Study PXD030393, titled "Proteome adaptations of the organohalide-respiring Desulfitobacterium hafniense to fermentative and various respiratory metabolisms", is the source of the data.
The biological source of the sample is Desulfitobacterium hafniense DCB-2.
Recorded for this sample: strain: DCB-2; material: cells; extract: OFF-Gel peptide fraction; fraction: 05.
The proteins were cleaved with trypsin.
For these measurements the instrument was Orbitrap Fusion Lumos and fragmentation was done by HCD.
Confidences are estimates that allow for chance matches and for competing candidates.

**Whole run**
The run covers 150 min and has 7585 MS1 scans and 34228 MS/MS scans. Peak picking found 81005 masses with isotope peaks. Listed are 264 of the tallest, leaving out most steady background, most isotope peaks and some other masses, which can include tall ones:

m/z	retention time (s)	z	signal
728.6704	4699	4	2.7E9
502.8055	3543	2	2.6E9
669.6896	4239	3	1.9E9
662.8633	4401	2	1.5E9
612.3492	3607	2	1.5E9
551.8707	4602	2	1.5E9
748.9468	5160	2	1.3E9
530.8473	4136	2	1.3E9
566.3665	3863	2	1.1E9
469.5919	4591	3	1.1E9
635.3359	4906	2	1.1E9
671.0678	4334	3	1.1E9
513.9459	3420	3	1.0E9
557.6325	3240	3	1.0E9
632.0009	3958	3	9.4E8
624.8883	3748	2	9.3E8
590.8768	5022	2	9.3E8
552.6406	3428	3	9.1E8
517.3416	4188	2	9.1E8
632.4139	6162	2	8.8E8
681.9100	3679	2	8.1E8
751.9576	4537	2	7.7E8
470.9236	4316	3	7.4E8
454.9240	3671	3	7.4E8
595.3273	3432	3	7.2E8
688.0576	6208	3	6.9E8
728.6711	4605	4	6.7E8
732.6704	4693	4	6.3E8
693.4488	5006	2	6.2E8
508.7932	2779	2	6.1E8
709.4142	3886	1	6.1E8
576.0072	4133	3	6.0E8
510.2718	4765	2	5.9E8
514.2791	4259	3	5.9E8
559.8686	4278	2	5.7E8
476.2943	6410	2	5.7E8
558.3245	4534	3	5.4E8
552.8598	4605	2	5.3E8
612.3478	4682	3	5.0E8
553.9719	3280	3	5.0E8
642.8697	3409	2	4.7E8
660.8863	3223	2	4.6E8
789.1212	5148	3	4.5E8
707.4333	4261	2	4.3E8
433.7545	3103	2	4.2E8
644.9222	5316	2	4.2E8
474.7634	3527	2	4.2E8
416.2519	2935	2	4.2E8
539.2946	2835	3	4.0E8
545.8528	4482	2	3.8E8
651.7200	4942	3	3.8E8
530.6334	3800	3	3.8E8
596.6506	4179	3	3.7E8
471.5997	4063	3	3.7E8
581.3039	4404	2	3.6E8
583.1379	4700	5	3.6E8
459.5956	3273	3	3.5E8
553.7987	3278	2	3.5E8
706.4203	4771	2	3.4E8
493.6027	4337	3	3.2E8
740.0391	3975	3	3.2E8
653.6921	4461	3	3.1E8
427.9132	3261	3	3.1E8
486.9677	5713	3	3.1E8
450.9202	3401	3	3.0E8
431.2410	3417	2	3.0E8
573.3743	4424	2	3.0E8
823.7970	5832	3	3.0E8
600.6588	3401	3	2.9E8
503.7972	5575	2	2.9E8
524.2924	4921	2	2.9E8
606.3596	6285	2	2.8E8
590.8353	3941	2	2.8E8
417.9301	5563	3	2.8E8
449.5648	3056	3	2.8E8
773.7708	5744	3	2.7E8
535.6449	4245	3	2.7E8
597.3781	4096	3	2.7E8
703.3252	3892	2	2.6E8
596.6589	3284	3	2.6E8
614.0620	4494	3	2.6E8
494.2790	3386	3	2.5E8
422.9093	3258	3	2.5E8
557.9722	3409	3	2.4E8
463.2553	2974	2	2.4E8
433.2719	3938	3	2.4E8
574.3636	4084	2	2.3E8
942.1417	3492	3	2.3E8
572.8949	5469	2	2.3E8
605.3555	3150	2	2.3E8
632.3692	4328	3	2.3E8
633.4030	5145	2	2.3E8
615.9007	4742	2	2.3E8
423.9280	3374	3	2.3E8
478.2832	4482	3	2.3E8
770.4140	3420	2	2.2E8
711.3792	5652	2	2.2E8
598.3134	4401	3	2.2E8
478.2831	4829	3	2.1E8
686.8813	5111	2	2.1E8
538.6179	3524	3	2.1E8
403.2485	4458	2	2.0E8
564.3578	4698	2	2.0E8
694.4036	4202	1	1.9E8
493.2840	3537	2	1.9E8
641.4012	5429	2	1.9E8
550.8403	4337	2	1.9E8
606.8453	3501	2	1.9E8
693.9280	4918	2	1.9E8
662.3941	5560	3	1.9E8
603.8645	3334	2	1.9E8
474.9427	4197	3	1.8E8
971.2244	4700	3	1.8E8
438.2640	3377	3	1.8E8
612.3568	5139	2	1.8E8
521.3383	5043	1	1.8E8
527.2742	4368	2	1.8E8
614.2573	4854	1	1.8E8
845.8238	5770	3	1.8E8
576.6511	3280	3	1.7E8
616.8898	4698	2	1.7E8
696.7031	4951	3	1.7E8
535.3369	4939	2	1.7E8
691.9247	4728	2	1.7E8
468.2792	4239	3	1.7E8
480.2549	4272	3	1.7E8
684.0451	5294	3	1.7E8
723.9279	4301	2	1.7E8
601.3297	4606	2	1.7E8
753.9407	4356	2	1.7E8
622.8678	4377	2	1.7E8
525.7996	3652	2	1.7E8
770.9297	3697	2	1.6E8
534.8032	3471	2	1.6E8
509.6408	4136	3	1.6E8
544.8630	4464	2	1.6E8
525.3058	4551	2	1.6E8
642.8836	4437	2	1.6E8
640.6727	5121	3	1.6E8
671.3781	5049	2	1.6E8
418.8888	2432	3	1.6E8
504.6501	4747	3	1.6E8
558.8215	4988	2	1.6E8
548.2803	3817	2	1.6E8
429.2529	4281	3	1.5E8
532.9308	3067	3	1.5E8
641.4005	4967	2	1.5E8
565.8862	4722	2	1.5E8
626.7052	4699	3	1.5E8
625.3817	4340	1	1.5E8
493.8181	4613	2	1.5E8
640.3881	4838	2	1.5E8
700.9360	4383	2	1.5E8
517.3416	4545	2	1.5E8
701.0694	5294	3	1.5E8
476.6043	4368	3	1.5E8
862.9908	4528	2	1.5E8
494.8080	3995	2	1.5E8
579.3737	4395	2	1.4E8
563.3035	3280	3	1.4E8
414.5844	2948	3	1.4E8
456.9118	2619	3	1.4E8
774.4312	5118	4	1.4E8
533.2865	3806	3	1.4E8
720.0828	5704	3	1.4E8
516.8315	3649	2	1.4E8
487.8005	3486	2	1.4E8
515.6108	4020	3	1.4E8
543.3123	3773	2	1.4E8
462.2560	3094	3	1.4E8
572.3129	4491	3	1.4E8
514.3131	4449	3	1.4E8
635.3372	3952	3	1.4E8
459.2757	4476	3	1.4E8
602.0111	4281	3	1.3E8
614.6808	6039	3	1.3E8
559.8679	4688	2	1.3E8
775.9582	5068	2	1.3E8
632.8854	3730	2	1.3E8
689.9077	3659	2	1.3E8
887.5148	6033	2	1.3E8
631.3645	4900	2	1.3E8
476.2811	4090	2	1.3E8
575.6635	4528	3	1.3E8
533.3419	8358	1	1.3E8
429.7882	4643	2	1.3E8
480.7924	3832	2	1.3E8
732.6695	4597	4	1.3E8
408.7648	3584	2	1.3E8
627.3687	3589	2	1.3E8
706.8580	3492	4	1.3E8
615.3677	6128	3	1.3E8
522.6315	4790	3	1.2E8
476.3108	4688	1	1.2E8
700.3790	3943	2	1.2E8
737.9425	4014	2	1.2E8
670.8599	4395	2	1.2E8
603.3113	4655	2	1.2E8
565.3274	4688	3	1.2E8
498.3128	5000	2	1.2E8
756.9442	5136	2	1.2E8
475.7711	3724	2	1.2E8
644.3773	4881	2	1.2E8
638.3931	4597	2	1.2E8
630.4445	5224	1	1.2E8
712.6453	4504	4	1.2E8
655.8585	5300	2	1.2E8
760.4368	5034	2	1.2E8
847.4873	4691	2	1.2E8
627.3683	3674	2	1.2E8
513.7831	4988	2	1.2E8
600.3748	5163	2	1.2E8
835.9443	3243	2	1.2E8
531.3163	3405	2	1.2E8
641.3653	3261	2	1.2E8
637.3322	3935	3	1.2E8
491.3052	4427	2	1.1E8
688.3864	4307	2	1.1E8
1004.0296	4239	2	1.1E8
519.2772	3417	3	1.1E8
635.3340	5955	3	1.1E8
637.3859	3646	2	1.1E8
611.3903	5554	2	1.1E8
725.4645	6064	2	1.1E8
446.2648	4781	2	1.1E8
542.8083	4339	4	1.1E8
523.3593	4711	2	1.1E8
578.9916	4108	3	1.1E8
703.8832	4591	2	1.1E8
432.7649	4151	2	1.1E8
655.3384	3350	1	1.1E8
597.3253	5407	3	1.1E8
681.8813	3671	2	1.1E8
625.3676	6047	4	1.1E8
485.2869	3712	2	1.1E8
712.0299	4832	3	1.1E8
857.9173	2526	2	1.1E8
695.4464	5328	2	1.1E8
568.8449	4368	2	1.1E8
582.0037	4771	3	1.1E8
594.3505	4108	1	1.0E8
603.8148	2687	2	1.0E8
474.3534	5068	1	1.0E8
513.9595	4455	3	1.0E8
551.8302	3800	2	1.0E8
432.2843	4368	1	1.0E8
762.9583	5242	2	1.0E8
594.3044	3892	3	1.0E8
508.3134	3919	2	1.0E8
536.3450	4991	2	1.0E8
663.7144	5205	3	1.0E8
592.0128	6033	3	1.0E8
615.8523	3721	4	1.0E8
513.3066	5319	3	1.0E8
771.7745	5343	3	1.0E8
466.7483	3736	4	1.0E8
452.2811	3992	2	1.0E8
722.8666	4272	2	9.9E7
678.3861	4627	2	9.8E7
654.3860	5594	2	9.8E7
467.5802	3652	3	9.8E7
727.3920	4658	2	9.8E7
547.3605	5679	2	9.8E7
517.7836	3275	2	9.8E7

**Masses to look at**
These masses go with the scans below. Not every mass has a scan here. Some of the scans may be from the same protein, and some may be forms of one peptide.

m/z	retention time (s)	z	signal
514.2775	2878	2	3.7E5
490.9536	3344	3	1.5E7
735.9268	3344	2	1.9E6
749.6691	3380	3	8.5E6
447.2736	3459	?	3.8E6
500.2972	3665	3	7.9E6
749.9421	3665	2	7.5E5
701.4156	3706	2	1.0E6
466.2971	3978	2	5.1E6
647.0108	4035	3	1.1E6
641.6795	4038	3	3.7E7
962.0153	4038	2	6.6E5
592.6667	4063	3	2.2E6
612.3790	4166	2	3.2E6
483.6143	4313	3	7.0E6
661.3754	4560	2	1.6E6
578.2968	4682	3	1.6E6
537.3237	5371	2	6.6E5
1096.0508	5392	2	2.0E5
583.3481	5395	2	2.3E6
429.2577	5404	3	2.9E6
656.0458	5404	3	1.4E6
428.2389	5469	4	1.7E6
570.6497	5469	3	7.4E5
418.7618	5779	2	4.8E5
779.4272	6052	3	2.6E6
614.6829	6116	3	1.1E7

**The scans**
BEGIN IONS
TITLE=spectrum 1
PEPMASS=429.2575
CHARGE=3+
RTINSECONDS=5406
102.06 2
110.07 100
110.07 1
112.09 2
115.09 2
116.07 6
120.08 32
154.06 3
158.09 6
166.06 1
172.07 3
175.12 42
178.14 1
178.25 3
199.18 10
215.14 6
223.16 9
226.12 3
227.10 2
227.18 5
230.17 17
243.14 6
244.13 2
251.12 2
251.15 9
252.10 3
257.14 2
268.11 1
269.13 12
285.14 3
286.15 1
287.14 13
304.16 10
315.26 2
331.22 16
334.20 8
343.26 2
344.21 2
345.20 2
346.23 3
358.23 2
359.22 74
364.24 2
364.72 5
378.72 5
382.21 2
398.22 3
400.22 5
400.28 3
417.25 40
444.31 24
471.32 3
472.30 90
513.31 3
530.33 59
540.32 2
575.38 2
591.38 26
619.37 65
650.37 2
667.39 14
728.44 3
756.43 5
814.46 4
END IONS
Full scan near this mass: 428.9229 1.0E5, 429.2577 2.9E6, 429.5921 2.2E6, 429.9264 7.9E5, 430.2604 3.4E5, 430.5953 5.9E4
Peak labels: 102.06 [immonium E] | 110.07 [immonium H] | 112.09 [immonium R-NH3] | 120.08 [immonium F] | 158.09 [y1-NH3] | 175.12 [y1] | 199.18 [int LI-CO] | 215.14 [int IE-CO] | 223.16 [int HL-CO] | 227.18 [int LI] | 230.17 [tag ion] | 243.14 [int IE] | 251.15 [int HL] | 257.14 [int FH-CO] | 285.14 [int FH] | 286.15 [y2-H2O] | 287.14 [y2-NH3] | 304.16 [y2] | 331.22 [a1] | 334.20 [y5 2+] | 359.22 [b1] | 364.24 [int HLI] | 378.72 [b4 2+] | 398.22 [int LFH] | 400.22 [y3-NH3] | 417.25 [y3] | 444.31 [a2] | 472.30 [b2] | 513.31 [y4-NH3] | 530.33 [y4] | 591.38 [a3] | 619.37 [b3] | 650.37 [y5-NH3] | 667.39 [y5] | 728.44 [a4] | 756.43 [b4] | 814.46 [y6]
Match: [+229.1629]-ELFHLIER (99%)

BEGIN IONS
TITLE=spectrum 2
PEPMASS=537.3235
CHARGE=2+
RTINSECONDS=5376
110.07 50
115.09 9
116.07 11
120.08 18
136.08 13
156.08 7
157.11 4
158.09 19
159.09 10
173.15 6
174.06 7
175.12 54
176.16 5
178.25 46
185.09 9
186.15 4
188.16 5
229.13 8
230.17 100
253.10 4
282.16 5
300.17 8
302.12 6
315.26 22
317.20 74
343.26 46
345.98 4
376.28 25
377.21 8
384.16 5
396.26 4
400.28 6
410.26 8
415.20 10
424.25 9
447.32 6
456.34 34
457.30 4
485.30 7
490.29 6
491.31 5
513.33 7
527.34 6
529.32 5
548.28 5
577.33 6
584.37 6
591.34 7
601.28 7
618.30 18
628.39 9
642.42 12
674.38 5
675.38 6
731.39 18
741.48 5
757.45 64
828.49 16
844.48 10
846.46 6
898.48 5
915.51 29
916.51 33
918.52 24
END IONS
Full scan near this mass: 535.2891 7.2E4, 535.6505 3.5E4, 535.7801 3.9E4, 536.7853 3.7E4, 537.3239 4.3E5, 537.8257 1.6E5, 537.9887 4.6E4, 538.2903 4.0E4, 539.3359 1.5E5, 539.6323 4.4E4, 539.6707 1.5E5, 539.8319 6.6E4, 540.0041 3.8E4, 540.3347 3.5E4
Peak labels: 157.11 [y1-H2O] | 158.09 [y1-NH3] | 159.09 [immonium W] | 175.12 [y1] | 229.13 [y2-NH3] | 230.17 [tag ion] | 300.17 [y3-NH3] | 302.12 [int WD] | 315.26 [a1] | 317.20 [y3] | 343.26 [b1] | 415.20 [y4-NH3] | 456.34 [b2] | 601.28 [y5-NH3] | 618.30 [y5] | 642.42 [b3] | 731.39 [y6] | 757.45 [b4] | 828.49 [b5]
Match: [+229.1629]-LIWDAAR (98%)

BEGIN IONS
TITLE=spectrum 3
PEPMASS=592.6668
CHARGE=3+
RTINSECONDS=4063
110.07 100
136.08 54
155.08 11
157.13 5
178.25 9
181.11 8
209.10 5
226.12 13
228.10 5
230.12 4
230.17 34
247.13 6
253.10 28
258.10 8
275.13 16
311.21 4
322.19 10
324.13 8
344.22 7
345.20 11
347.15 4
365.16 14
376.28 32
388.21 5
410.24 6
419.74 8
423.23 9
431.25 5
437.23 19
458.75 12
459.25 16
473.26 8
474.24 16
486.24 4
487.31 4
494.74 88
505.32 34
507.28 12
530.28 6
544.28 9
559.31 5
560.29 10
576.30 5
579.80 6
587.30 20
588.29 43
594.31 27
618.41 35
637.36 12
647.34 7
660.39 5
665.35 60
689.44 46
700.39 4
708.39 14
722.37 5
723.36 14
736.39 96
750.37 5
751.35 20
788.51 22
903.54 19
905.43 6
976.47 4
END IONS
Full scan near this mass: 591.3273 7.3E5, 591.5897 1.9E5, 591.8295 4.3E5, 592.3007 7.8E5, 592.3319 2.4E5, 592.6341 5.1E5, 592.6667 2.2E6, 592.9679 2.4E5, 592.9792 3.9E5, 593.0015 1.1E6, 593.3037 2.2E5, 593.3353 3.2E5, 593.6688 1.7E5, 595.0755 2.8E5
Peak labels: 110.07 [immonium H] | 136.08 [immonium Y] | 181.11 [int AH-CO] | 209.10 [int AH] | 230.12 [int SAA] | 230.17 [tag ion] | 253.10 [int HD] | 324.13 [int AHD] | 344.22 [b1] | 376.28 [y1] | 437.23 [b6 2+] | 487.31 [y2-H2O] | 494.74 [b7 2+] | 505.32 [y2] | 507.28 [b2] | 544.28 [b8 2+] | 576.30 [b3-H2O] | 579.80 [b9 2+] | 594.31 [b3] | 618.41 [y3] | 637.36 [a4] | 647.34 [b4-H2O] | 665.35 [b4] | 689.44 [y4] | 708.39 [a5] | 736.39 [b5] | 788.51 [y5] | 903.54 [y6]
Match: [+229.1629]-NYSAAHDVALEK[+229.1629] (99%)

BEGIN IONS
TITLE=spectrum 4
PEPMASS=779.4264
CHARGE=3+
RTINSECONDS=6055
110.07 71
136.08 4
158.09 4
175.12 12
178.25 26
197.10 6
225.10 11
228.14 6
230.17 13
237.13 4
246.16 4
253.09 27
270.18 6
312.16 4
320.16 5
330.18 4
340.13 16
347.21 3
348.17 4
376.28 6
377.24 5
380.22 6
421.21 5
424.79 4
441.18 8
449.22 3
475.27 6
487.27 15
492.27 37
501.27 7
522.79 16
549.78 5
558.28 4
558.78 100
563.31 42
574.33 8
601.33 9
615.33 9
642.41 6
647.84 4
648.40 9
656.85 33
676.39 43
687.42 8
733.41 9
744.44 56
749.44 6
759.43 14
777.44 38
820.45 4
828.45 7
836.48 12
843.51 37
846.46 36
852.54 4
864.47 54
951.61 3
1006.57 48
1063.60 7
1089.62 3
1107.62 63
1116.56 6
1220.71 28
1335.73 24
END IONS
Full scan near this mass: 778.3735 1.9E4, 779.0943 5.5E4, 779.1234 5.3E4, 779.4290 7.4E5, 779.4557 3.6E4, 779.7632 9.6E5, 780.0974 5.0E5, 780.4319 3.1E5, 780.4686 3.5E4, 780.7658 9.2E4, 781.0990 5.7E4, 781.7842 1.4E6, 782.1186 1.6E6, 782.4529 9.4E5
Peak labels: 110.07 [immonium H] | 136.08 [immonium Y] | 158.09 [y1-NH3] | 175.12 [y1] | 197.10 [int SH-CO] | 225.10 [int SH] | 228.14 [int VQ] | 230.17 [tag ion] | 246.16 [y2] | 253.09 [int HD] | 270.18 [int VGI] | 320.16 [int YVG] | 330.18 [y3-NH3] | 340.13 [int SHD] | 347.21 [y3] | 377.24 [b1] | 421.21 [int TYVG] | 441.18 [int TSHD] | 475.27 [y4] | 492.27 [b2] | 501.27 [b7 2+] | 549.78 [b8-H2O 2+] | 558.78 [b8 2+] | 563.31 [b3] | 574.33 [y5] | 615.33 [b9 2+] | 648.40 [a4] | 656.85 [b10-H2O 2+] | 676.39 [b4] | 687.42 [y6] | 744.44 [y7] | 749.44 [a5] | 759.43 [b5-H2O] | 777.44 [b5] | 836.48 [a6] | 843.51 [y8] | 846.46 [b6-H2O] | 864.47 [b6] | 1006.57 [y9] | 1089.62 [y10-H2O] | 1107.62 [y10] | 1116.56 [b8] | 1220.71 [y11] | 1335.73 [y12]
Match: [+229.1629]-FDALTSHDITYVGIVQTAR (99%)

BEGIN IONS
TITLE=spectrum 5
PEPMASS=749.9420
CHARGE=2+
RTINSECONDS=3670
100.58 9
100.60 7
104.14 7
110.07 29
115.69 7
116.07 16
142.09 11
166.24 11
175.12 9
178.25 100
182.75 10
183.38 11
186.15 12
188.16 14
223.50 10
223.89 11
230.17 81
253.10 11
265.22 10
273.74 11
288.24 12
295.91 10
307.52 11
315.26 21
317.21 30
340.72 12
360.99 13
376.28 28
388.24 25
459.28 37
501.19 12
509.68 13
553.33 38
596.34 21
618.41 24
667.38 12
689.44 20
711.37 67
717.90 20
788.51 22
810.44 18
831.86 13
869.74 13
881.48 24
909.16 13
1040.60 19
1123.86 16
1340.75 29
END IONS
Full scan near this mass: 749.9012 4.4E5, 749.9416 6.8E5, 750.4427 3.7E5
Relative to scan 3, the neutral mass is about 277.11 Da lighter. The peaks in common include scan 3's y1, y3, y4 and y5. Shifted by that mass: that scan's b3 to 317.21 (b1 here), b4 to 388.24 (b2 here), b5 to 459.28 (b3 here).
Peak labels: 110.07 [immonium H] | 230.17 [tag ion] | 317.21 [b1] | 376.28 [y1] | 388.24 [b2] | 459.28 [b3] | 596.34 [b4] | 618.41 [y3] | 689.44 [y4] | 711.37 [b5] | 788.51 [y5] | 810.44 [b6] | 881.48 [b7] | 1040.60 [y7]
Match: [+229.1629]-SAAHDVALEK[+229.1629] (99%)

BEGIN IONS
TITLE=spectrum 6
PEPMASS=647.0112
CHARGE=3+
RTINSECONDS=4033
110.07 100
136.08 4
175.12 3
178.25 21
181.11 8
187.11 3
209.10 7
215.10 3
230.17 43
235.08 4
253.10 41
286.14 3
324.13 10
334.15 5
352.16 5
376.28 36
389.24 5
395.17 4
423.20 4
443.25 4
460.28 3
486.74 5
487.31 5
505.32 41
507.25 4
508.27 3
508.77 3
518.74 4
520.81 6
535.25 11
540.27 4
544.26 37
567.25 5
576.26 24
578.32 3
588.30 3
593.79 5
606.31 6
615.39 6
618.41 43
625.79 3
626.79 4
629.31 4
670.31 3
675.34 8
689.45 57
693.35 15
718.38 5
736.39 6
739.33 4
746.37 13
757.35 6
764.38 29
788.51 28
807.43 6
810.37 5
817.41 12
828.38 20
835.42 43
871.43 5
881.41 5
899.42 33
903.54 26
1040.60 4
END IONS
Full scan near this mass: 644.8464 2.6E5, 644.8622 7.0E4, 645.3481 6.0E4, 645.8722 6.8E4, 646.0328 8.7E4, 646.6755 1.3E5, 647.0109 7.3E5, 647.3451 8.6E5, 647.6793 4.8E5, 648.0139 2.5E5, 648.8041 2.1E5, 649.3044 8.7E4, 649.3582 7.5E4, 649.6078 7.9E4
Against scan 3, this peptide measures about 163.03 Da heavier. Recurring here: scan 3's y1, y2, y3, y4, y5 and y6. Moved by the same mass: scan 3's b1 to 507.25 (b2 here), b2 to 670.31 (b3 here), b3 to 757.35 (b4 here), b4 to 828.38 (b5 here), b5 to 899.42 (b6 here).
Peak labels: 110.07 [immonium H] | 136.08 [immonium Y] | 181.11 [int AH-CO] | 187.11 [int DV-CO] | 209.10 [int AH] | 215.10 [int DV] | 230.17 [tag ion] | 253.10 [int HD] | 286.14 [int DVA] | 324.13 [int AHD] | 352.16 [int HDV] | 376.28 [y1] | 395.17 [int AAHD] | 423.20 [int AHDV] | 487.31 [y2-H2O] | 505.32 [y2] | 507.25 [b2] | 518.74 [b7 2+] | 520.81 [y7 2+] | 567.25 [b8-H2O 2+] | 576.26 [b8 2+] | 618.41 [y3] | 625.79 [b9 2+] | 670.31 [b3] | 689.45 [y4] | 739.33 [b4-H2O] | 757.35 [b4] | 788.51 [y5] | 810.37 [b5-H2O] | 828.38 [b5] | 871.43 [a6] | 881.41 [b6-H2O] | 899.42 [b6] | 903.54 [y6] | 1040.60 [y7]
Match: [+229.1629]-M[+31.9898]NYSAAHDVALEK[+229.1629] (90%)

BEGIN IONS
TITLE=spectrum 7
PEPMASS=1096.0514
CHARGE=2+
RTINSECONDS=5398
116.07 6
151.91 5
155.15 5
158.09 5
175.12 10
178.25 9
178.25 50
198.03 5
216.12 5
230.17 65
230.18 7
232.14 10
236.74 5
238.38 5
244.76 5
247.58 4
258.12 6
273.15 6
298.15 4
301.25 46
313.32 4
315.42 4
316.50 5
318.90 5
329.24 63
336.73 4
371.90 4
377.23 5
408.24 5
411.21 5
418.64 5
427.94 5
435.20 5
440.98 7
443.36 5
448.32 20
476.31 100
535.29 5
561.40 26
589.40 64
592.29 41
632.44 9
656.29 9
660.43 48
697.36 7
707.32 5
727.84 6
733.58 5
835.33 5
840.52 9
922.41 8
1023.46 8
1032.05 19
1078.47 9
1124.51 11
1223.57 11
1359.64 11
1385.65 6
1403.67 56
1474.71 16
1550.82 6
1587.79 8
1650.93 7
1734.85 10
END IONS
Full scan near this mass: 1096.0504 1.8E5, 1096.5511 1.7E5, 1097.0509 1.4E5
Peak labels: 158.09 [y1-NH3] | 175.12 [y1] | 230.17 [tag ion] | 232.14 [y2] | 301.25 [a1] | 329.24 [b1] | 448.32 [a2] | 476.31 [b2] | 561.40 [a3] | 589.40 [b3] | 592.29 [y5-CH4SO] | 632.44 [a4] | 656.29 [y5] | 660.43 [b4] | 707.32 [y6-CH4SO] | 840.52 [b6-CH4SO] | 922.41 [y8-CH4SO] | 1023.46 [y9-CH4SO] | 1124.51 [y10-CH4SO] | 1223.57 [y11-CH4SO]
Match: [+229.1629]-VFIAPM[+15.9949]VTTTNDNYM[+15.9949]GR (90%)

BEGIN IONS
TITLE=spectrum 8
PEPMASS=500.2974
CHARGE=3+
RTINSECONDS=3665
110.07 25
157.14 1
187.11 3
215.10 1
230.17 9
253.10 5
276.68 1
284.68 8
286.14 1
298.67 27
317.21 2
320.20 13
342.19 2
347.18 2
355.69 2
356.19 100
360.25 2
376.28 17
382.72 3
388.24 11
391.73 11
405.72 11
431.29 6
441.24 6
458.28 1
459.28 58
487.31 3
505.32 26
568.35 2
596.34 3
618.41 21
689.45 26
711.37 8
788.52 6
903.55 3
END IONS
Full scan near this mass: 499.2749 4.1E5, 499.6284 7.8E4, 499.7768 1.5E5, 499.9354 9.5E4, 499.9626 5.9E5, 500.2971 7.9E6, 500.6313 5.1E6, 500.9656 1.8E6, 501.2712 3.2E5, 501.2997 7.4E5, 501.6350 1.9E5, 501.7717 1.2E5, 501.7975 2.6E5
Same neutral mass as scan 5, at another charge and at about the same time. Shared peaks include scan 5's b2, b3, b4, b5, y1, y3, y4 and y5.
Peak labels: 110.07 [immonium H] | 187.11 [int DV-CO] | 215.10 [int DV] | 230.17 [tag ion] | 253.10 [int HD] | 286.14 [int DVA] | 298.67 [b4 2+] | 317.21 [b1] | 347.18 [b5-H2O 2+] | 356.19 [b5 2+] | 360.25 [a2] | 376.28 [y1] | 388.24 [b2] | 405.72 [b6 2+] | 431.29 [a3] | 441.24 [b7 2+] | 459.28 [b3] | 487.31 [y2-H2O] | 505.32 [y2] | 568.35 [a4] | 596.34 [b4] | 618.41 [y3] | 689.45 [y4] | 711.37 [b5] | 788.52 [y5] | 903.55 [y6]
Match: [+229.1629]-SAAHDVALEK[+229.1629] (99%)

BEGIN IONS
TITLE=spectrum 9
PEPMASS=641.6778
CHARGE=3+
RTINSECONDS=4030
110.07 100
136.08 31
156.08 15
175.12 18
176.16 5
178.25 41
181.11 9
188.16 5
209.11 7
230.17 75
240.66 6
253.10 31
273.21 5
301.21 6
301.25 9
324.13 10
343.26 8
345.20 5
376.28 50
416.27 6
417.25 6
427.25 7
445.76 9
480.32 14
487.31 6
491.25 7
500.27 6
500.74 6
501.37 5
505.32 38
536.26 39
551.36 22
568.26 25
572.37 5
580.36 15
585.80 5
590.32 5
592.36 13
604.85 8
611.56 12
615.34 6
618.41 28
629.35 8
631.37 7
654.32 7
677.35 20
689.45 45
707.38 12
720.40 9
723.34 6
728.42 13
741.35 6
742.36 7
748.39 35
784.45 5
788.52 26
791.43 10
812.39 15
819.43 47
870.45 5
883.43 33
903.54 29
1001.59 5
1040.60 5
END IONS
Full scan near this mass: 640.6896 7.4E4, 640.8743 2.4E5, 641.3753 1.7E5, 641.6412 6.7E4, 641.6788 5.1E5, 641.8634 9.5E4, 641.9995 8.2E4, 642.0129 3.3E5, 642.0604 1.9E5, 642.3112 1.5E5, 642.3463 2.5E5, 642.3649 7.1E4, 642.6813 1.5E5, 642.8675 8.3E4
Relative to scan 6, the neutral mass is about 16.00 Da lighter. Shared peaks include that scan's y1, y2, y3, y4, y5, y6 and y7. Moved by the same mass: scan 6's b2 to 491.25, b3 to 654.32, b4 to 741.35, b5 to 812.39, b6 to 883.43.
Peak labels: 110.07 [immonium H] | 136.08 [immonium Y] | 181.11 [int AH-CO] | 209.11 [int AH] | 230.17 [tag ion] | 253.10 [int HD] | 324.13 [int AHD] | 376.28 [y1] | 427.25 [b2-CH4SO] | 487.31 [y2-H2O] | 491.25 [b2] | 505.32 [y2] | 568.26 [b8 2+] | 590.32 [b3-CH4SO] | 618.41 [y3] | 654.32 [b3] | 677.35 [b4-CH4SO] | 689.45 [y4] | 723.34 [b4-H2O] | 741.35 [b4] | 748.39 [b5-CH4SO] | 788.52 [y5] | 812.39 [b5] | 819.43 [b6-CH4SO] | 883.43 [b6] | 903.54 [y6] | 1040.60 [y7]
Match: [+229.1629]-M[+15.9949]NYSAAHDVALEK[+229.1629] (99%)

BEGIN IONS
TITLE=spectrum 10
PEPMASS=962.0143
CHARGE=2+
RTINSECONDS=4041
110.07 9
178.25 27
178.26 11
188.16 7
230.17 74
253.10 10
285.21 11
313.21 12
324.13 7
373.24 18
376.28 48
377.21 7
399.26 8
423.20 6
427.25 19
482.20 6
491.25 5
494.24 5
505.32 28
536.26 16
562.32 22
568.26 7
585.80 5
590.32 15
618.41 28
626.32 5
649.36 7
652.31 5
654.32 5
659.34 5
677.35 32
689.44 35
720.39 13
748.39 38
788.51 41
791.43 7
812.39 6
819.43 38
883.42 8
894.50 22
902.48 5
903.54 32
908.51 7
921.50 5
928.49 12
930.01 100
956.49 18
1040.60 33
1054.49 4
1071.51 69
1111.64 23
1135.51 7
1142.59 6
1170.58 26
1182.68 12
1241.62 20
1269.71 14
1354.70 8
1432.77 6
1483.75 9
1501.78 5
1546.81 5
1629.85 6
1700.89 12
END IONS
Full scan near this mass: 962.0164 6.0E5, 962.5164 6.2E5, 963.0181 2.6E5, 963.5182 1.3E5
Same neutral mass as scan 9, at another charge and at about the same time. Shared peaks include scan 9's b8 2+, y1, y2, y3, y4, y5, y6 and y7.
Peak labels: 110.07 [immonium H] | 230.17 [tag ion] | 324.13 [int AHD] | 376.28 [y1] | 377.21 [b1] | 423.20 [int AHDV] | 427.25 [b2-CH4SO] | 491.25 [b2] | 505.32 [y2] | 568.26 [b8 2+] | 590.32 [b3-CH4SO] | 618.41 [y3] | 626.32 [a3] | 654.32 [b3] | 677.35 [b4-CH4SO] | 689.44 [y4] | 748.39 [b5-CH4SO] | 788.51 [y5] | 812.39 [b5] | 819.43 [b6-CH4SO] | 883.42 [b6] | 903.54 [y6] | 930.01 [precursor-CH4SO 2+] | 956.49 [b7-CH4SO] | 1040.60 [y7] | 1071.51 [b8-CH4SO] | 1111.64 [y8] | 1135.51 [b8] | 1170.58 [b9-CH4SO] | 1182.68 [y9] | 1241.62 [b10-CH4SO] | 1269.71 [y10] | 1354.70 [b11-CH4SO] | 1432.77 [y11] | 1483.75 [b12-CH4SO] | 1546.81 [y12]
Match: [+229.1629]-M[+15.9949]NYSAAHDVALEK[+229.1629] (99%)

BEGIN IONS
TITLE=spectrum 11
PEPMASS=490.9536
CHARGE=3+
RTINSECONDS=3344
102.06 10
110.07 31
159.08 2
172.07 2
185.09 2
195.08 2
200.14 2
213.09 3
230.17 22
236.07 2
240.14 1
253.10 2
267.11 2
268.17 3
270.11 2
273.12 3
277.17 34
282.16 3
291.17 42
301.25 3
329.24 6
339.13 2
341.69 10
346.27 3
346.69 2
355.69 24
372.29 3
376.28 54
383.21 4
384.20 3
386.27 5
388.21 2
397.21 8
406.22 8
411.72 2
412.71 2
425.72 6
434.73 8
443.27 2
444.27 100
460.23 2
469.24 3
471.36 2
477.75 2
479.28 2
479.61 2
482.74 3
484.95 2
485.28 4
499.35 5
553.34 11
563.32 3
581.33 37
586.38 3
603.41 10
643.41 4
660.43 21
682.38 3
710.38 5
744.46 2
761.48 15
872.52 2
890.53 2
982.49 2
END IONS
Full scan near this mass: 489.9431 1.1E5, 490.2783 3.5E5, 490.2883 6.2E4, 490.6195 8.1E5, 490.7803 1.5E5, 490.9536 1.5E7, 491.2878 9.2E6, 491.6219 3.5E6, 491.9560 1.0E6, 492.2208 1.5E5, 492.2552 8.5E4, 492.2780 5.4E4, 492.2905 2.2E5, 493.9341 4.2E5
Peak labels: 102.06 [immonium E] | 110.07 [immonium H] | 159.08 [int TG] | 172.07 [int GN] | 230.17 [tag ion] | 253.10 [int DH] | 267.11 [int HE] | 273.12 [int TGN] | 282.16 [b3-H2O 2+] | 291.17 [b3 2+] | 301.25 [a1] | 329.24 [b1] | 346.69 [b4-H2O 2+] | 355.69 [b4 2+] | 376.28 [y1] | 397.21 [b5-H2O 2+] | 406.22 [b5 2+] | 425.72 [b6-H2O 2+] | 434.73 [b6 2+] | 444.27 [b2] | 471.36 [y2-H2O] | 482.74 [b7-H2O 2+] | 484.95 [precursor-H2O 3+] | 485.28 [precursor-NH3 3+] | 553.34 [a3] | 563.32 [b3-H2O] | 581.33 [b3] | 586.38 [y3-NH3] | 603.41 [y3] | 643.41 [y4-NH3] | 660.43 [y4] | 682.38 [a4] | 710.38 [b4] | 744.46 [y5-NH3] | 761.48 [y5] | 872.52 [y6-H2O] | 890.53 [y6] | 982.49 [b7]
Match: [+229.1629]-VDHETGNIK[+229.1629] (99%)

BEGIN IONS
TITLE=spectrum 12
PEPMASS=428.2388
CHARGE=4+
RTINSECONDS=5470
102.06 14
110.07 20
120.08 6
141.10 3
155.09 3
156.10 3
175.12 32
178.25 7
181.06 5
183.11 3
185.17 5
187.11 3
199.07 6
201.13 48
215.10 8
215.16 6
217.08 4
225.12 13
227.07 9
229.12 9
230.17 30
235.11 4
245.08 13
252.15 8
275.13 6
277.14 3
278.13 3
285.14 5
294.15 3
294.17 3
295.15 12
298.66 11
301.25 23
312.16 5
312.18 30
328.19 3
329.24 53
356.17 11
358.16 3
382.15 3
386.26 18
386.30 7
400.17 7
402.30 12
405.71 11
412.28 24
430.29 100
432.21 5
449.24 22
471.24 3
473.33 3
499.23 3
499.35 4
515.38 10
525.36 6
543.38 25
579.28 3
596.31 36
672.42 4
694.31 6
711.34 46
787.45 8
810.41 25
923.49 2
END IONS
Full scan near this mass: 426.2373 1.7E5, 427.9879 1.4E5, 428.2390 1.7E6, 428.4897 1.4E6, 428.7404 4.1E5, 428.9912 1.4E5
Peak labels: 102.06 [immonium E] | 110.07 [immonium H] | 120.08 [immonium F] | 175.12 [y1] | 187.11 [int VD-CO] | 201.13 [int DI-CO] | 215.10 [int VD] | 217.08 [int ED-CO] | 225.12 [y3 2+] | 227.07 [int ED-H2O] | 229.12 [int DI] | 230.17 [tag ion] | 245.08 [int ED] | 275.13 [int HH] | 285.14 [int FH] | 294.17 [y2-H2O] | 295.15 [y2-NH3] | 298.66 [y4 2+] | 301.25 [a1] | 312.18 [y2] | 328.19 [int DIV] | 329.24 [b1] | 356.17 [y5 2+] | 358.16 [int IED] | 400.17 [int DFH] | 402.30 [a2] | 405.71 [y6 2+] | 412.28 [b2-H2O] | 430.29 [b2] | 432.21 [y3-NH3] | 449.24 [y3] | 499.23 [int VDFH] | 515.38 [a3] | 525.36 [b3-H2O] | 543.38 [b3] | 579.28 [y4-NH3] | 596.31 [y4] | 672.42 [b4] | 694.31 [y5-NH3] | 711.34 [y5] | 787.45 [b5] | 810.41 [y6] | 923.49 [y7]
Match: [+229.1629]-VTIEDIVDFHHR (99%)

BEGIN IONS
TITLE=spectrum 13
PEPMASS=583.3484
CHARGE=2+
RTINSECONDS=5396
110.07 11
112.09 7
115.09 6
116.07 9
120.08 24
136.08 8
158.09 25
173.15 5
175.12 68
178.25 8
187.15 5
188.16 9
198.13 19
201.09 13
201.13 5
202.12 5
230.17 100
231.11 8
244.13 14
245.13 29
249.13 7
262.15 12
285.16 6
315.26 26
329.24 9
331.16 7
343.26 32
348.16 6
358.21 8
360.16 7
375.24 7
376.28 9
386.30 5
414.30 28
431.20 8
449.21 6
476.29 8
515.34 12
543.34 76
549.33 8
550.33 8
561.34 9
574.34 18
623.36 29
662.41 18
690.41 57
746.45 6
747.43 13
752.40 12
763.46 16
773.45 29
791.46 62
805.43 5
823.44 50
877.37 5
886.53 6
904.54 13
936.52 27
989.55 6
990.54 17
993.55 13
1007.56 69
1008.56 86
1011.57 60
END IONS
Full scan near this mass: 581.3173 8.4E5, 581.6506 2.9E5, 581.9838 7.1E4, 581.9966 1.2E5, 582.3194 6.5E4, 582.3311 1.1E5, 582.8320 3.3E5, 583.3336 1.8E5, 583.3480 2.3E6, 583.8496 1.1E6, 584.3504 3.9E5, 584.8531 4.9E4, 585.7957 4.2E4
Peak labels: 112.09 [immonium R-NH3] | 120.08 [immonium F] | 158.09 [y1-NH3] | 175.12 [y1] | 201.09 [int AE] | 201.13 [int LS] | 230.17 [tag ion] | 231.11 [int FT-H2O] | 245.13 [y2-NH3] | 249.13 [int FT] | 262.15 [y2] | 315.26 [a1] | 343.26 [b1] | 348.16 [int AEF] | 358.21 [y3-NH3] | 375.24 [y3] | 386.30 [a2] | 414.30 [b2] | 449.21 [int AEFT] | 476.29 [y4] | 515.34 [a3] | 543.34 [b3] | 574.34 [precursor-H2O 2+] | 623.36 [y5] | 662.41 [a4] | 690.41 [b4] | 752.40 [y6] | 763.46 [a5] | 773.45 [b5-H2O] | 791.46 [b5] | 805.43 [y7-H2O] | 823.44 [y7] | 886.53 [b6-H2O] | 904.54 [b6]
Match: [+229.1629]-LAEFTLSR (99%)

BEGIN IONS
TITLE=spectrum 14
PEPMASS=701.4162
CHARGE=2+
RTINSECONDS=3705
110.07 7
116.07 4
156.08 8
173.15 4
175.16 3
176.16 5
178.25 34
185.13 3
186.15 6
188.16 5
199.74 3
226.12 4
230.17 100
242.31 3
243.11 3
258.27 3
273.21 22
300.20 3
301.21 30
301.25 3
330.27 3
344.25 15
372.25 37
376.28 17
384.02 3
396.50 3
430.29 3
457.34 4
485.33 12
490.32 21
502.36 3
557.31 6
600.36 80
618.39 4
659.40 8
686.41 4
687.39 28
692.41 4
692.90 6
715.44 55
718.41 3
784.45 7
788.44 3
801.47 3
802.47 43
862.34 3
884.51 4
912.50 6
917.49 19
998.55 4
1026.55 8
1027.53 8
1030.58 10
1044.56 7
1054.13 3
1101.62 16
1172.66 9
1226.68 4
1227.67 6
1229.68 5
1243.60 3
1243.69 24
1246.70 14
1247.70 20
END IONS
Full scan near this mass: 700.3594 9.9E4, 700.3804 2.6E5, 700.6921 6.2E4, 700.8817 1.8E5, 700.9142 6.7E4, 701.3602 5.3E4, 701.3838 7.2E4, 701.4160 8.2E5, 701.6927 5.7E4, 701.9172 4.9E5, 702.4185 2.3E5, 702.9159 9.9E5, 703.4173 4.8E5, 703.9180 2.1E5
Peak labels: 185.13 [int AL] | 226.12 [int PQ] | 230.17 [tag ion] | 243.11 [int QN] | 273.21 [a1] | 301.21 [b1] | 344.25 [a2] | 372.25 [b2] | 376.28 [y1] | 457.34 [a3] | 485.33 [b3] | 490.32 [y2] | 600.36 [b4] | 618.39 [y3] | 659.40 [a5] | 687.39 [b5] | 692.41 [precursor-H2O 2+] | 692.90 [precursor-NH3 2+] | 715.44 [y4] | 784.45 [b6] | 802.47 [y5] | 884.51 [a7] | 912.50 [b7] | 917.49 [y6] | 998.55 [a8] | 1026.55 [b8] | 1030.58 [y7] | 1101.62 [y8]
Match: [+229.1629]-AALDSPQNK[+229.1629] (99%)

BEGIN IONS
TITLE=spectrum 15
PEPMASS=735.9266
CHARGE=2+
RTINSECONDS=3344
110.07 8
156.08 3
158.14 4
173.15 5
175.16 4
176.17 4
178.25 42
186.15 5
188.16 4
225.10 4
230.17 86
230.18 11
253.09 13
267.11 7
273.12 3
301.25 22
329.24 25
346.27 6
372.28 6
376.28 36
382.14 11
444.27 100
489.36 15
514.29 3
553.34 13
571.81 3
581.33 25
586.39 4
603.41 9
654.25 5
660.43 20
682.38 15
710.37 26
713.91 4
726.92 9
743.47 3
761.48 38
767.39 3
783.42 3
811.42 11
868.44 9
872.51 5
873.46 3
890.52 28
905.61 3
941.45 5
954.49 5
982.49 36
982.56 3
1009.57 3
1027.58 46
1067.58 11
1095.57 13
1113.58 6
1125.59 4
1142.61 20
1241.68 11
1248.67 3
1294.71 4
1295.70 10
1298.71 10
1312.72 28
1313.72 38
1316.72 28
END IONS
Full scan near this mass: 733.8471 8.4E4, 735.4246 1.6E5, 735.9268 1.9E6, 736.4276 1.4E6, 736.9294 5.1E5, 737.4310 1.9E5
The same neutral mass as scan 11, in a different charge state and at about the same time. Recurring here: scan 11's b3, b4, b7, y1, y3, y4, y5 and y6.
Peak labels: 110.07 [immonium H] | 225.10 [int DH-CO] | 230.17 [tag ion] | 253.09 [int DH] | 267.11 [int HE] | 273.12 [int TGN] | 301.25 [a1] | 329.24 [b1] | 376.28 [y1] | 382.14 [int DHE] | 444.27 [b2] | 489.36 [y2] | 514.29 [y7 2+] | 553.34 [a3] | 571.81 [y8 2+] | 581.33 [b3] | 586.39 [y3-NH3] | 603.41 [y3] | 660.43 [y4] | 682.38 [a4] | 710.37 [b4] | 726.92 [precursor-H2O 2+] | 743.47 [y5-H2O] | 761.48 [y5] | 783.42 [a5] | 811.42 [b5] | 868.44 [b6] | 872.51 [y6-H2O] | 890.52 [y6] | 954.49 [a7] | 982.49 [b7] | 1009.57 [y7-H2O] | 1027.58 [y7] | 1067.58 [a8] | 1095.57 [b8] | 1125.59 [y8-NH3] | 1142.61 [y8]
Match: [+229.1629]-VDHETGNIK[+229.1629] (99%)

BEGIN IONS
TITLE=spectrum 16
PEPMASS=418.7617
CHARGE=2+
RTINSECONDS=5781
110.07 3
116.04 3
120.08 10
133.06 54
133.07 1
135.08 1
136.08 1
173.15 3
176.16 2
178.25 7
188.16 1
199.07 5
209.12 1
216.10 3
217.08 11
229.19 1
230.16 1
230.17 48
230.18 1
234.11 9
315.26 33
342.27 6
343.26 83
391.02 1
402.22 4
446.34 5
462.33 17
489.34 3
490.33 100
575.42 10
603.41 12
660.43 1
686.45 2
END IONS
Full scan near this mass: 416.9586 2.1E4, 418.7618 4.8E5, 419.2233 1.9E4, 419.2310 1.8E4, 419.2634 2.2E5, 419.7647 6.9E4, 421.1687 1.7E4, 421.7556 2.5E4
Peak labels: none
Match: no confident match

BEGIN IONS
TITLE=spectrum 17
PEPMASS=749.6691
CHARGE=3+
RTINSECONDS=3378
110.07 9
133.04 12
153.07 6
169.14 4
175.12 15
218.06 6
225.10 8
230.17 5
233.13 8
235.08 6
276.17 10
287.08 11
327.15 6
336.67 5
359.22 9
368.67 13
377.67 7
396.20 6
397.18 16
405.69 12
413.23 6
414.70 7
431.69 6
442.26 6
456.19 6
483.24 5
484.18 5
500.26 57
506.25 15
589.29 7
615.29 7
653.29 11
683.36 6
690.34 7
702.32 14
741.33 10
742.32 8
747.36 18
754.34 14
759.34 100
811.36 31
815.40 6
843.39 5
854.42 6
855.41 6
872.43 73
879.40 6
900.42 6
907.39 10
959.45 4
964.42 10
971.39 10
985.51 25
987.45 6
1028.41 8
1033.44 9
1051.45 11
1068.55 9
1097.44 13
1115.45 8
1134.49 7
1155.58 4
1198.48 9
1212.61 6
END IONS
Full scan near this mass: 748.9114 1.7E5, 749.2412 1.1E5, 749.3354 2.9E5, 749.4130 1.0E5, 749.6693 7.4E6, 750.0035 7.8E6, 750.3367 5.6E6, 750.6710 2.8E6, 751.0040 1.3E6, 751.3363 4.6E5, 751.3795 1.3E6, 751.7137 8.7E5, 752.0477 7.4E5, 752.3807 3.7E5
Peak labels: 110.07 [immonium H] | 133.04 [immonium C(cam)] | 175.12 [y1] | 218.06 [int GC[+57.0215]] | 225.10 [int SH] | 230.17 [tag ion] | 235.08 [int SM[+15.9949]] | 276.17 [y2] | 359.22 [b1] | 396.20 [y3-NH3] | 413.23 [y3] | 483.24 [y4-NH3] | 500.26 [y4] | 615.29 [y5] | 653.29 [b3] | 702.32 [y6] | 741.33 [y7-H2O] | 742.32 [y7-NH3] | 754.34 [b4] | 759.34 [y7] | 811.36 [b5] | 854.42 [y8-H2O] | 855.41 [y8-NH3] | 872.43 [y8] | 971.39 [b6] | 985.51 [y9] | 1028.41 [b7] | 1068.55 [y10-CH4SO] | 1097.44 [b8-H2O] | 1115.45 [b8] | 1155.58 [y11-CH4SO] | 1198.48 [b9-CH4SO] | 1212.61 [y12-CH4SO]
Match: [+229.1629]-EMM[+31.9898]TGC[+57.0215]GSM[+15.9949]ILGSDSHTR (50%) / [+229.1629]-EM[+31.9898]MTGC[+57.0215]GSM[+15.9949]ILGSDSHTR (40%)
Too few site-determining ions to place the modification firmly.

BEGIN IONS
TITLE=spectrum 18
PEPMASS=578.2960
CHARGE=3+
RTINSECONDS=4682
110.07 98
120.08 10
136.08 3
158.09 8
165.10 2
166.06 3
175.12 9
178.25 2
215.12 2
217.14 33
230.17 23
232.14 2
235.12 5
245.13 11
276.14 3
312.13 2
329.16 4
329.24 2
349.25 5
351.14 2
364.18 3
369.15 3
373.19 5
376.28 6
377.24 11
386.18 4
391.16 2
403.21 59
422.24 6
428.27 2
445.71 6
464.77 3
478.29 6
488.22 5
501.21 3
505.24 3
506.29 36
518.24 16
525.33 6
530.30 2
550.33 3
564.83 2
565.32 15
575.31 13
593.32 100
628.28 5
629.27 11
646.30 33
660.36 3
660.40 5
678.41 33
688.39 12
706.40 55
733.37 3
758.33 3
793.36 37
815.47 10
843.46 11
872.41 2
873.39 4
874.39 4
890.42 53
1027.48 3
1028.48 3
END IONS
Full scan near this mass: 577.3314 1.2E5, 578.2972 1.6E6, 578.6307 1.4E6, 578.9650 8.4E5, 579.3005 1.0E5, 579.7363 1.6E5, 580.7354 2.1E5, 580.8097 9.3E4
Peak labels: 110.07 [immonium H] | 120.08 [immonium F] | 158.09 [y1-NH3] | 175.12 [y1] | 215.12 [y2-NH3] | 217.14 [int PF-CO] | 230.17 [tag ion] | 232.14 [y2] | 235.12 [int HP] | 245.13 [int PF] | 276.14 [int FQ] | 329.16 [y3-NH3] | 349.25 [a1] | 373.19 [int PFQ] | 377.24 [b1] | 386.18 [y4-NH3] | 391.16 [int FQD] | 403.21 [y4] | 422.24 [b5 2+] | 445.71 [y8 2+] | 478.29 [a2] | 488.22 [int PFQD] | 501.21 [y5-NH3] | 505.24 [y9-H2O 2+] | 506.29 [b2] | 518.24 [y5] | 565.32 [a3] | 575.31 [b3-H2O] | 593.32 [b3] | 628.28 [y6-H2O] | 629.27 [y6-NH3] | 646.30 [y6] | 678.41 [a4] | 688.39 [b4-H2O] | 706.40 [b4] | 793.36 [y7] | 815.47 [a5] | 843.46 [b5] | 872.41 [y8-H2O] | 873.39 [y8-NH3] | 874.39 [y8-NH3 13C] | 890.42 [y8] | 1027.48 [y9] | 1028.48 [y9 13C]
Match: [+229.1629]-FESIHPFQDGNGR (99%)

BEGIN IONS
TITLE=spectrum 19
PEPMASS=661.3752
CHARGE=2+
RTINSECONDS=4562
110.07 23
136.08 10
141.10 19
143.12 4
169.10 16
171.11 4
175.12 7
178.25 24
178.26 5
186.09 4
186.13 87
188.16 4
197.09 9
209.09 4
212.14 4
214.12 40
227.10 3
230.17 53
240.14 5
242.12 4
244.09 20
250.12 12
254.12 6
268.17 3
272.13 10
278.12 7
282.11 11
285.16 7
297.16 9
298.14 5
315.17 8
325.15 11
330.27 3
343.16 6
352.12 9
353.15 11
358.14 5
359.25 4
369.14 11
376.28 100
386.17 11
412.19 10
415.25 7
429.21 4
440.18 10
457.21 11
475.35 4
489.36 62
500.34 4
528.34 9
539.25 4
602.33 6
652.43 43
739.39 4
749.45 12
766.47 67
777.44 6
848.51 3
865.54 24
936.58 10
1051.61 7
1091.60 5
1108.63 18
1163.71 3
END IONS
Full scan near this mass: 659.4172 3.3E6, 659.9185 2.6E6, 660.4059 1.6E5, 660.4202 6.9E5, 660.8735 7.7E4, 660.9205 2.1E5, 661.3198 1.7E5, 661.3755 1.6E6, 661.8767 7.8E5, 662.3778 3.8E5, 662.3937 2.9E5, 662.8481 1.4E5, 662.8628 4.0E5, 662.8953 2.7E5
Peak labels: 136.08 [immonium Y] | 143.12 [int AV-CO] | 171.11 [int AV] | 186.13 [a2] | 197.09 [b2-NH3] | 214.12 [b2] | 230.17 [tag ion] | 244.09 [int GDA] | 250.12 [int NY-CO] | 254.12 [b3-NH3] | 272.13 [int VGD] | 278.12 [int NY] | 285.16 [int AVN] | 343.16 [int VGDA] | 359.25 [y1-NH3] | 369.14 [b4-NH3] | 376.28 [y1] | 386.17 [b4] | 429.21 [a5] | 440.18 [b5-NH3] | 457.21 [b5] | 489.36 [y2] | 539.25 [b6-NH3] | 652.43 [y3] | 749.45 [y4-NH3] | 766.47 [y4] | 848.51 [y5-NH3] | 865.54 [y5] | 936.58 [y6] | 1051.61 [y7] | 1091.60 [y8-NH3] | 1108.63 [y8]
Match: NVGDAVNYIK[+229.1629] (99%)

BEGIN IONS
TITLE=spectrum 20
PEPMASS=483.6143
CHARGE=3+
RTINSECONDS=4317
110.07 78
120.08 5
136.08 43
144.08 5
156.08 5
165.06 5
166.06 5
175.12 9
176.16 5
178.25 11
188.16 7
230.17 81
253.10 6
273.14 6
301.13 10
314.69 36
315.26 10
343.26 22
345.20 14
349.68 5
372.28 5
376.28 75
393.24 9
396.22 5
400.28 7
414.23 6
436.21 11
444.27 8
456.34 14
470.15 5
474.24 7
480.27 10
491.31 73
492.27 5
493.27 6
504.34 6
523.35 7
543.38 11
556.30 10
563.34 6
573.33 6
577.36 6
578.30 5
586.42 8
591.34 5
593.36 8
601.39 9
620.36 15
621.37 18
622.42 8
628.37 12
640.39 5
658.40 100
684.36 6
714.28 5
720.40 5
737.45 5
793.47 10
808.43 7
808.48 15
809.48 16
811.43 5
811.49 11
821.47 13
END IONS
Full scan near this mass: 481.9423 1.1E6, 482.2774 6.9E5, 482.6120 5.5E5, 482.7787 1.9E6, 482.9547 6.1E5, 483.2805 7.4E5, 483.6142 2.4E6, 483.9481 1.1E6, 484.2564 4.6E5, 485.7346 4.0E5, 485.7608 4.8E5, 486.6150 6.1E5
Peak labels: 110.07 [immonium H] | 136.08 [immonium Y] | 230.17 [tag ion] | 253.10 [int HD] | 273.14 [int YH-CO] | 301.13 [int YH] | 314.69 [y3 2+] | 315.26 [a1] | 343.26 [b1] | 376.28 [y1] | 396.22 [y4 2+] | 456.34 [b2] | 491.31 [y2] | 543.38 [b3] | 628.37 [y3] | 640.39 [b4-H2O] | 658.40 [b4] | 793.47 [a5] | 821.47 [b5]
Match: [+229.1629]-LLSDYHDK[+229.1629] (99%)

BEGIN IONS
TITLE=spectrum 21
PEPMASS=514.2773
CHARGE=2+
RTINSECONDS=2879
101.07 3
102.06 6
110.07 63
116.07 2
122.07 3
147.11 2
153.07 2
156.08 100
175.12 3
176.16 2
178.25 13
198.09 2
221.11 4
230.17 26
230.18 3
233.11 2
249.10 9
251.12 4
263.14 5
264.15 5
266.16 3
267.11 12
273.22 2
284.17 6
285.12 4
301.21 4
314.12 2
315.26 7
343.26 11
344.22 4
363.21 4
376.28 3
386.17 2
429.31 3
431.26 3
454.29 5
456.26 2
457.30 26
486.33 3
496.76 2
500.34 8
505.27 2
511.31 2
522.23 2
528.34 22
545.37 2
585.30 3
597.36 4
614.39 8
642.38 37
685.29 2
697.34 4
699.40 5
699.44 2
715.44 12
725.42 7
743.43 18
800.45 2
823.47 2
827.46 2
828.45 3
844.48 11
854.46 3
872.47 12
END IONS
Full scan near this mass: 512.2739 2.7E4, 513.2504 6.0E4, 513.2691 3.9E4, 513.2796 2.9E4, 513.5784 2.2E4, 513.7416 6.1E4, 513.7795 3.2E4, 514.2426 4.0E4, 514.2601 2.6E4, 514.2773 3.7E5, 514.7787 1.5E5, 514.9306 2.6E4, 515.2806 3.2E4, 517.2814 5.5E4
Peak labels: 102.06 [immonium E] | 110.07 [immonium H] | 156.08 [y1] | 230.17 [tag ion] | 267.11 [y2-H2O] | 285.12 [y2] | 315.26 [a1] | 343.26 [b1] | 386.17 [y3] | 429.31 [a2] | 457.30 [b2] | 500.34 [a3] | 505.27 [precursor-H2O 2+] | 511.31 [b3-NH3] | 528.34 [b3] | 614.39 [a4] | 642.38 [b4] | 685.29 [y6] | 715.44 [a5] | 725.42 [b5-H2O] | 743.43 [b5] | 844.48 [a6] | 854.46 [b6-H2O] | 872.47 [b6]
Match: [+229.1629]-INANTEH (98%)

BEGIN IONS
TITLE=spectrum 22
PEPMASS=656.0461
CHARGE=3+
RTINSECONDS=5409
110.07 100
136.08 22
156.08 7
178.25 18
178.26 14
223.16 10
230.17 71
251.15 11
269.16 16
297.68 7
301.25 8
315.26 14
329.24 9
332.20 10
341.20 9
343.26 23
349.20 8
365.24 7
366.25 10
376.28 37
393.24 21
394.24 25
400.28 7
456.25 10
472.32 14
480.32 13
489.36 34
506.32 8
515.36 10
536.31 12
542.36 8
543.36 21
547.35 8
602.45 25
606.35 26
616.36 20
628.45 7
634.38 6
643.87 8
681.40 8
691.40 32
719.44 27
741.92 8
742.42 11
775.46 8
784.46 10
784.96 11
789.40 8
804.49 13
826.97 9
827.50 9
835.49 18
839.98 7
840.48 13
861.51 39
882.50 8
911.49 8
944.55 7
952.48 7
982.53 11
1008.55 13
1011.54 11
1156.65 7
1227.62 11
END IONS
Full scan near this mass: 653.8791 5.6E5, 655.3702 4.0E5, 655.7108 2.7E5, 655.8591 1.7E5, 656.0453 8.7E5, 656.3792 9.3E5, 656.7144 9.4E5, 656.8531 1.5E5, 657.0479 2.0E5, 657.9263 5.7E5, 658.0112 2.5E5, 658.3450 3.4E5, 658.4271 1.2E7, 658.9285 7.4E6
Peak labels: 110.07 [immonium H] | 136.08 [immonium Y] | 230.17 [tag ion] | 376.28 [y1] | 489.36 [y2] | 602.45 [y3] | 606.35 [b3] | 719.44 [b4] | 882.50 [b5] | 1011.54 [b6] | 1227.62 [b8]
Match: [+229.1629]-TFQIYESEHLIK[+229.1629] (99%)

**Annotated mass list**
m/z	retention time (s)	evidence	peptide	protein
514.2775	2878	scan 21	[+229.1629]-INANTEH	Rhodanese domain protein (B8G167)
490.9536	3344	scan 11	[+229.1629]-VDHETGNIK[+229.1629]	Rhodanese domain protein (B8G167)
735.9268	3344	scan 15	[+229.1629]-VDHETGNIK[+229.1629]	Rhodanese domain protein (B8G167)
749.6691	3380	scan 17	[+229.1629]-EMM[+31.9898]TGC[+57.0215]GSM[+15.9949]ILGSDSHTR (site uncertain)	Aconitate hydratase domain protein (B8FZW9)
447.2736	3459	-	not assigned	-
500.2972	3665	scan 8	[+229.1629]-SAAHDVALEK[+229.1629]	DUF3786 domain-containing protein (B8FRH7)
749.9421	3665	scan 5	[+229.1629]-SAAHDVALEK[+229.1629]	DUF3786 domain-containing protein (B8FRH7)
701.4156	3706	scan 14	[+229.1629]-AALDSPQNK[+229.1629]	Helix-turn-helix domain protein (B8FZ44)
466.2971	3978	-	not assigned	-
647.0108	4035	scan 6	[+229.1629]-M[+31.9898]NYSAAHDVALEK[+229.1629]	DUF3786 domain-containing protein (B8FRH7)
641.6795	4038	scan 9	[+229.1629]-M[+15.9949]NYSAAHDVALEK[+229.1629]	DUF3786 domain-containing protein (B8FRH7)
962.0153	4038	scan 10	[+229.1629]-M[+15.9949]NYSAAHDVALEK[+229.1629]	DUF3786 domain-containing protein (B8FRH7)
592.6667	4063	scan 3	[+229.1629]-NYSAAHDVALEK[+229.1629]	DUF3786 domain-containing protein (B8FRH7)
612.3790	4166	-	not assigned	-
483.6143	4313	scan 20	[+229.1629]-LLSDYHDK[+229.1629]	Filamentation induced by cAMP protein Fic (B8FQH3)
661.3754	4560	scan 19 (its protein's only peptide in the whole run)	NVGDAVNYIK[+229.1629]	acpP (rests on one peptide)
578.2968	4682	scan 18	[+229.1629]-FESIHPFQDGNGR	Filamentation induced by cAMP protein Fic (B8FQH3)
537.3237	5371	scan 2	[+229.1629]-LIWDAAR	Helix-turn-helix domain protein (B8FZ44)
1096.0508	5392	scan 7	[+229.1629]-VFIAPM[+15.9949]VTTTNDNYM[+15.9949]GR	UDP-3-O-(3-hydroxymyristoyl)-like protein (B8FWK5)
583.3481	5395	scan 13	[+229.1629]-LAEFTLSR	Aconitate hydratase domain protein (B8FZW9)
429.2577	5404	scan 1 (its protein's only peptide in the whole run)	[+229.1629]-ELFHLIER	Stage 0 sporulation protein A homolog (B8FXS0) (rests on one peptide)
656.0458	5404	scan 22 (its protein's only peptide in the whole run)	[+229.1629]-TFQIYESEHLIK[+229.1629]	VanW family protein (B8FQ05) (rests on one peptide)
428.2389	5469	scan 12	[+229.1629]-VTIEDIVDFHHR	Filamentation induced by cAMP protein Fic (B8FQH3)
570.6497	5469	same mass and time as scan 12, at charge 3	[+229.1629]-VTIEDIVDFHHR	Filamentation induced by cAMP protein Fic (B8FQH3)
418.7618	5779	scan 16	not assigned	-
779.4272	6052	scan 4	[+229.1629]-FDALTSHDITYVGIVQTAR	Aconitate hydratase domain protein (B8FZW9)
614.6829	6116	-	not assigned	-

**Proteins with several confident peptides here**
- Scans 2 and 14: 2 peptides of Helix-turn-helix domain protein (Dhaf_4801, B8FZ44). These scans cover residues 80-88 and 90-96 of its 261 residues.
- Scans 3, 5, 6, 8, 9 and 10: 3 peptides of DUF3786 domain-containing protein (Dhaf_3721, B8FRH7). These scans cover residues 1-13 of its 200 residues.
- Scans 4, 13 and 17: 3 peptides of Aconitate hydratase domain protein (Dhaf_1133, B8FZW9). These scans cover residues 76-94, 154-171 and 590-597 of its 783 residues.
- Scans 11, 15 and 21: 2 peptides of Rhodanese domain protein (Dhaf_1225, B8G167). These scans cover residues 167-173 and 200-208 of its 284 residues.
- Scans 12, 18 and 20: 3 peptides of Filamentation induced by cAMP protein Fic (Dhaf_1819, B8FQH3). These scans cover residues 139-146 and 149-173 of its 245 residues.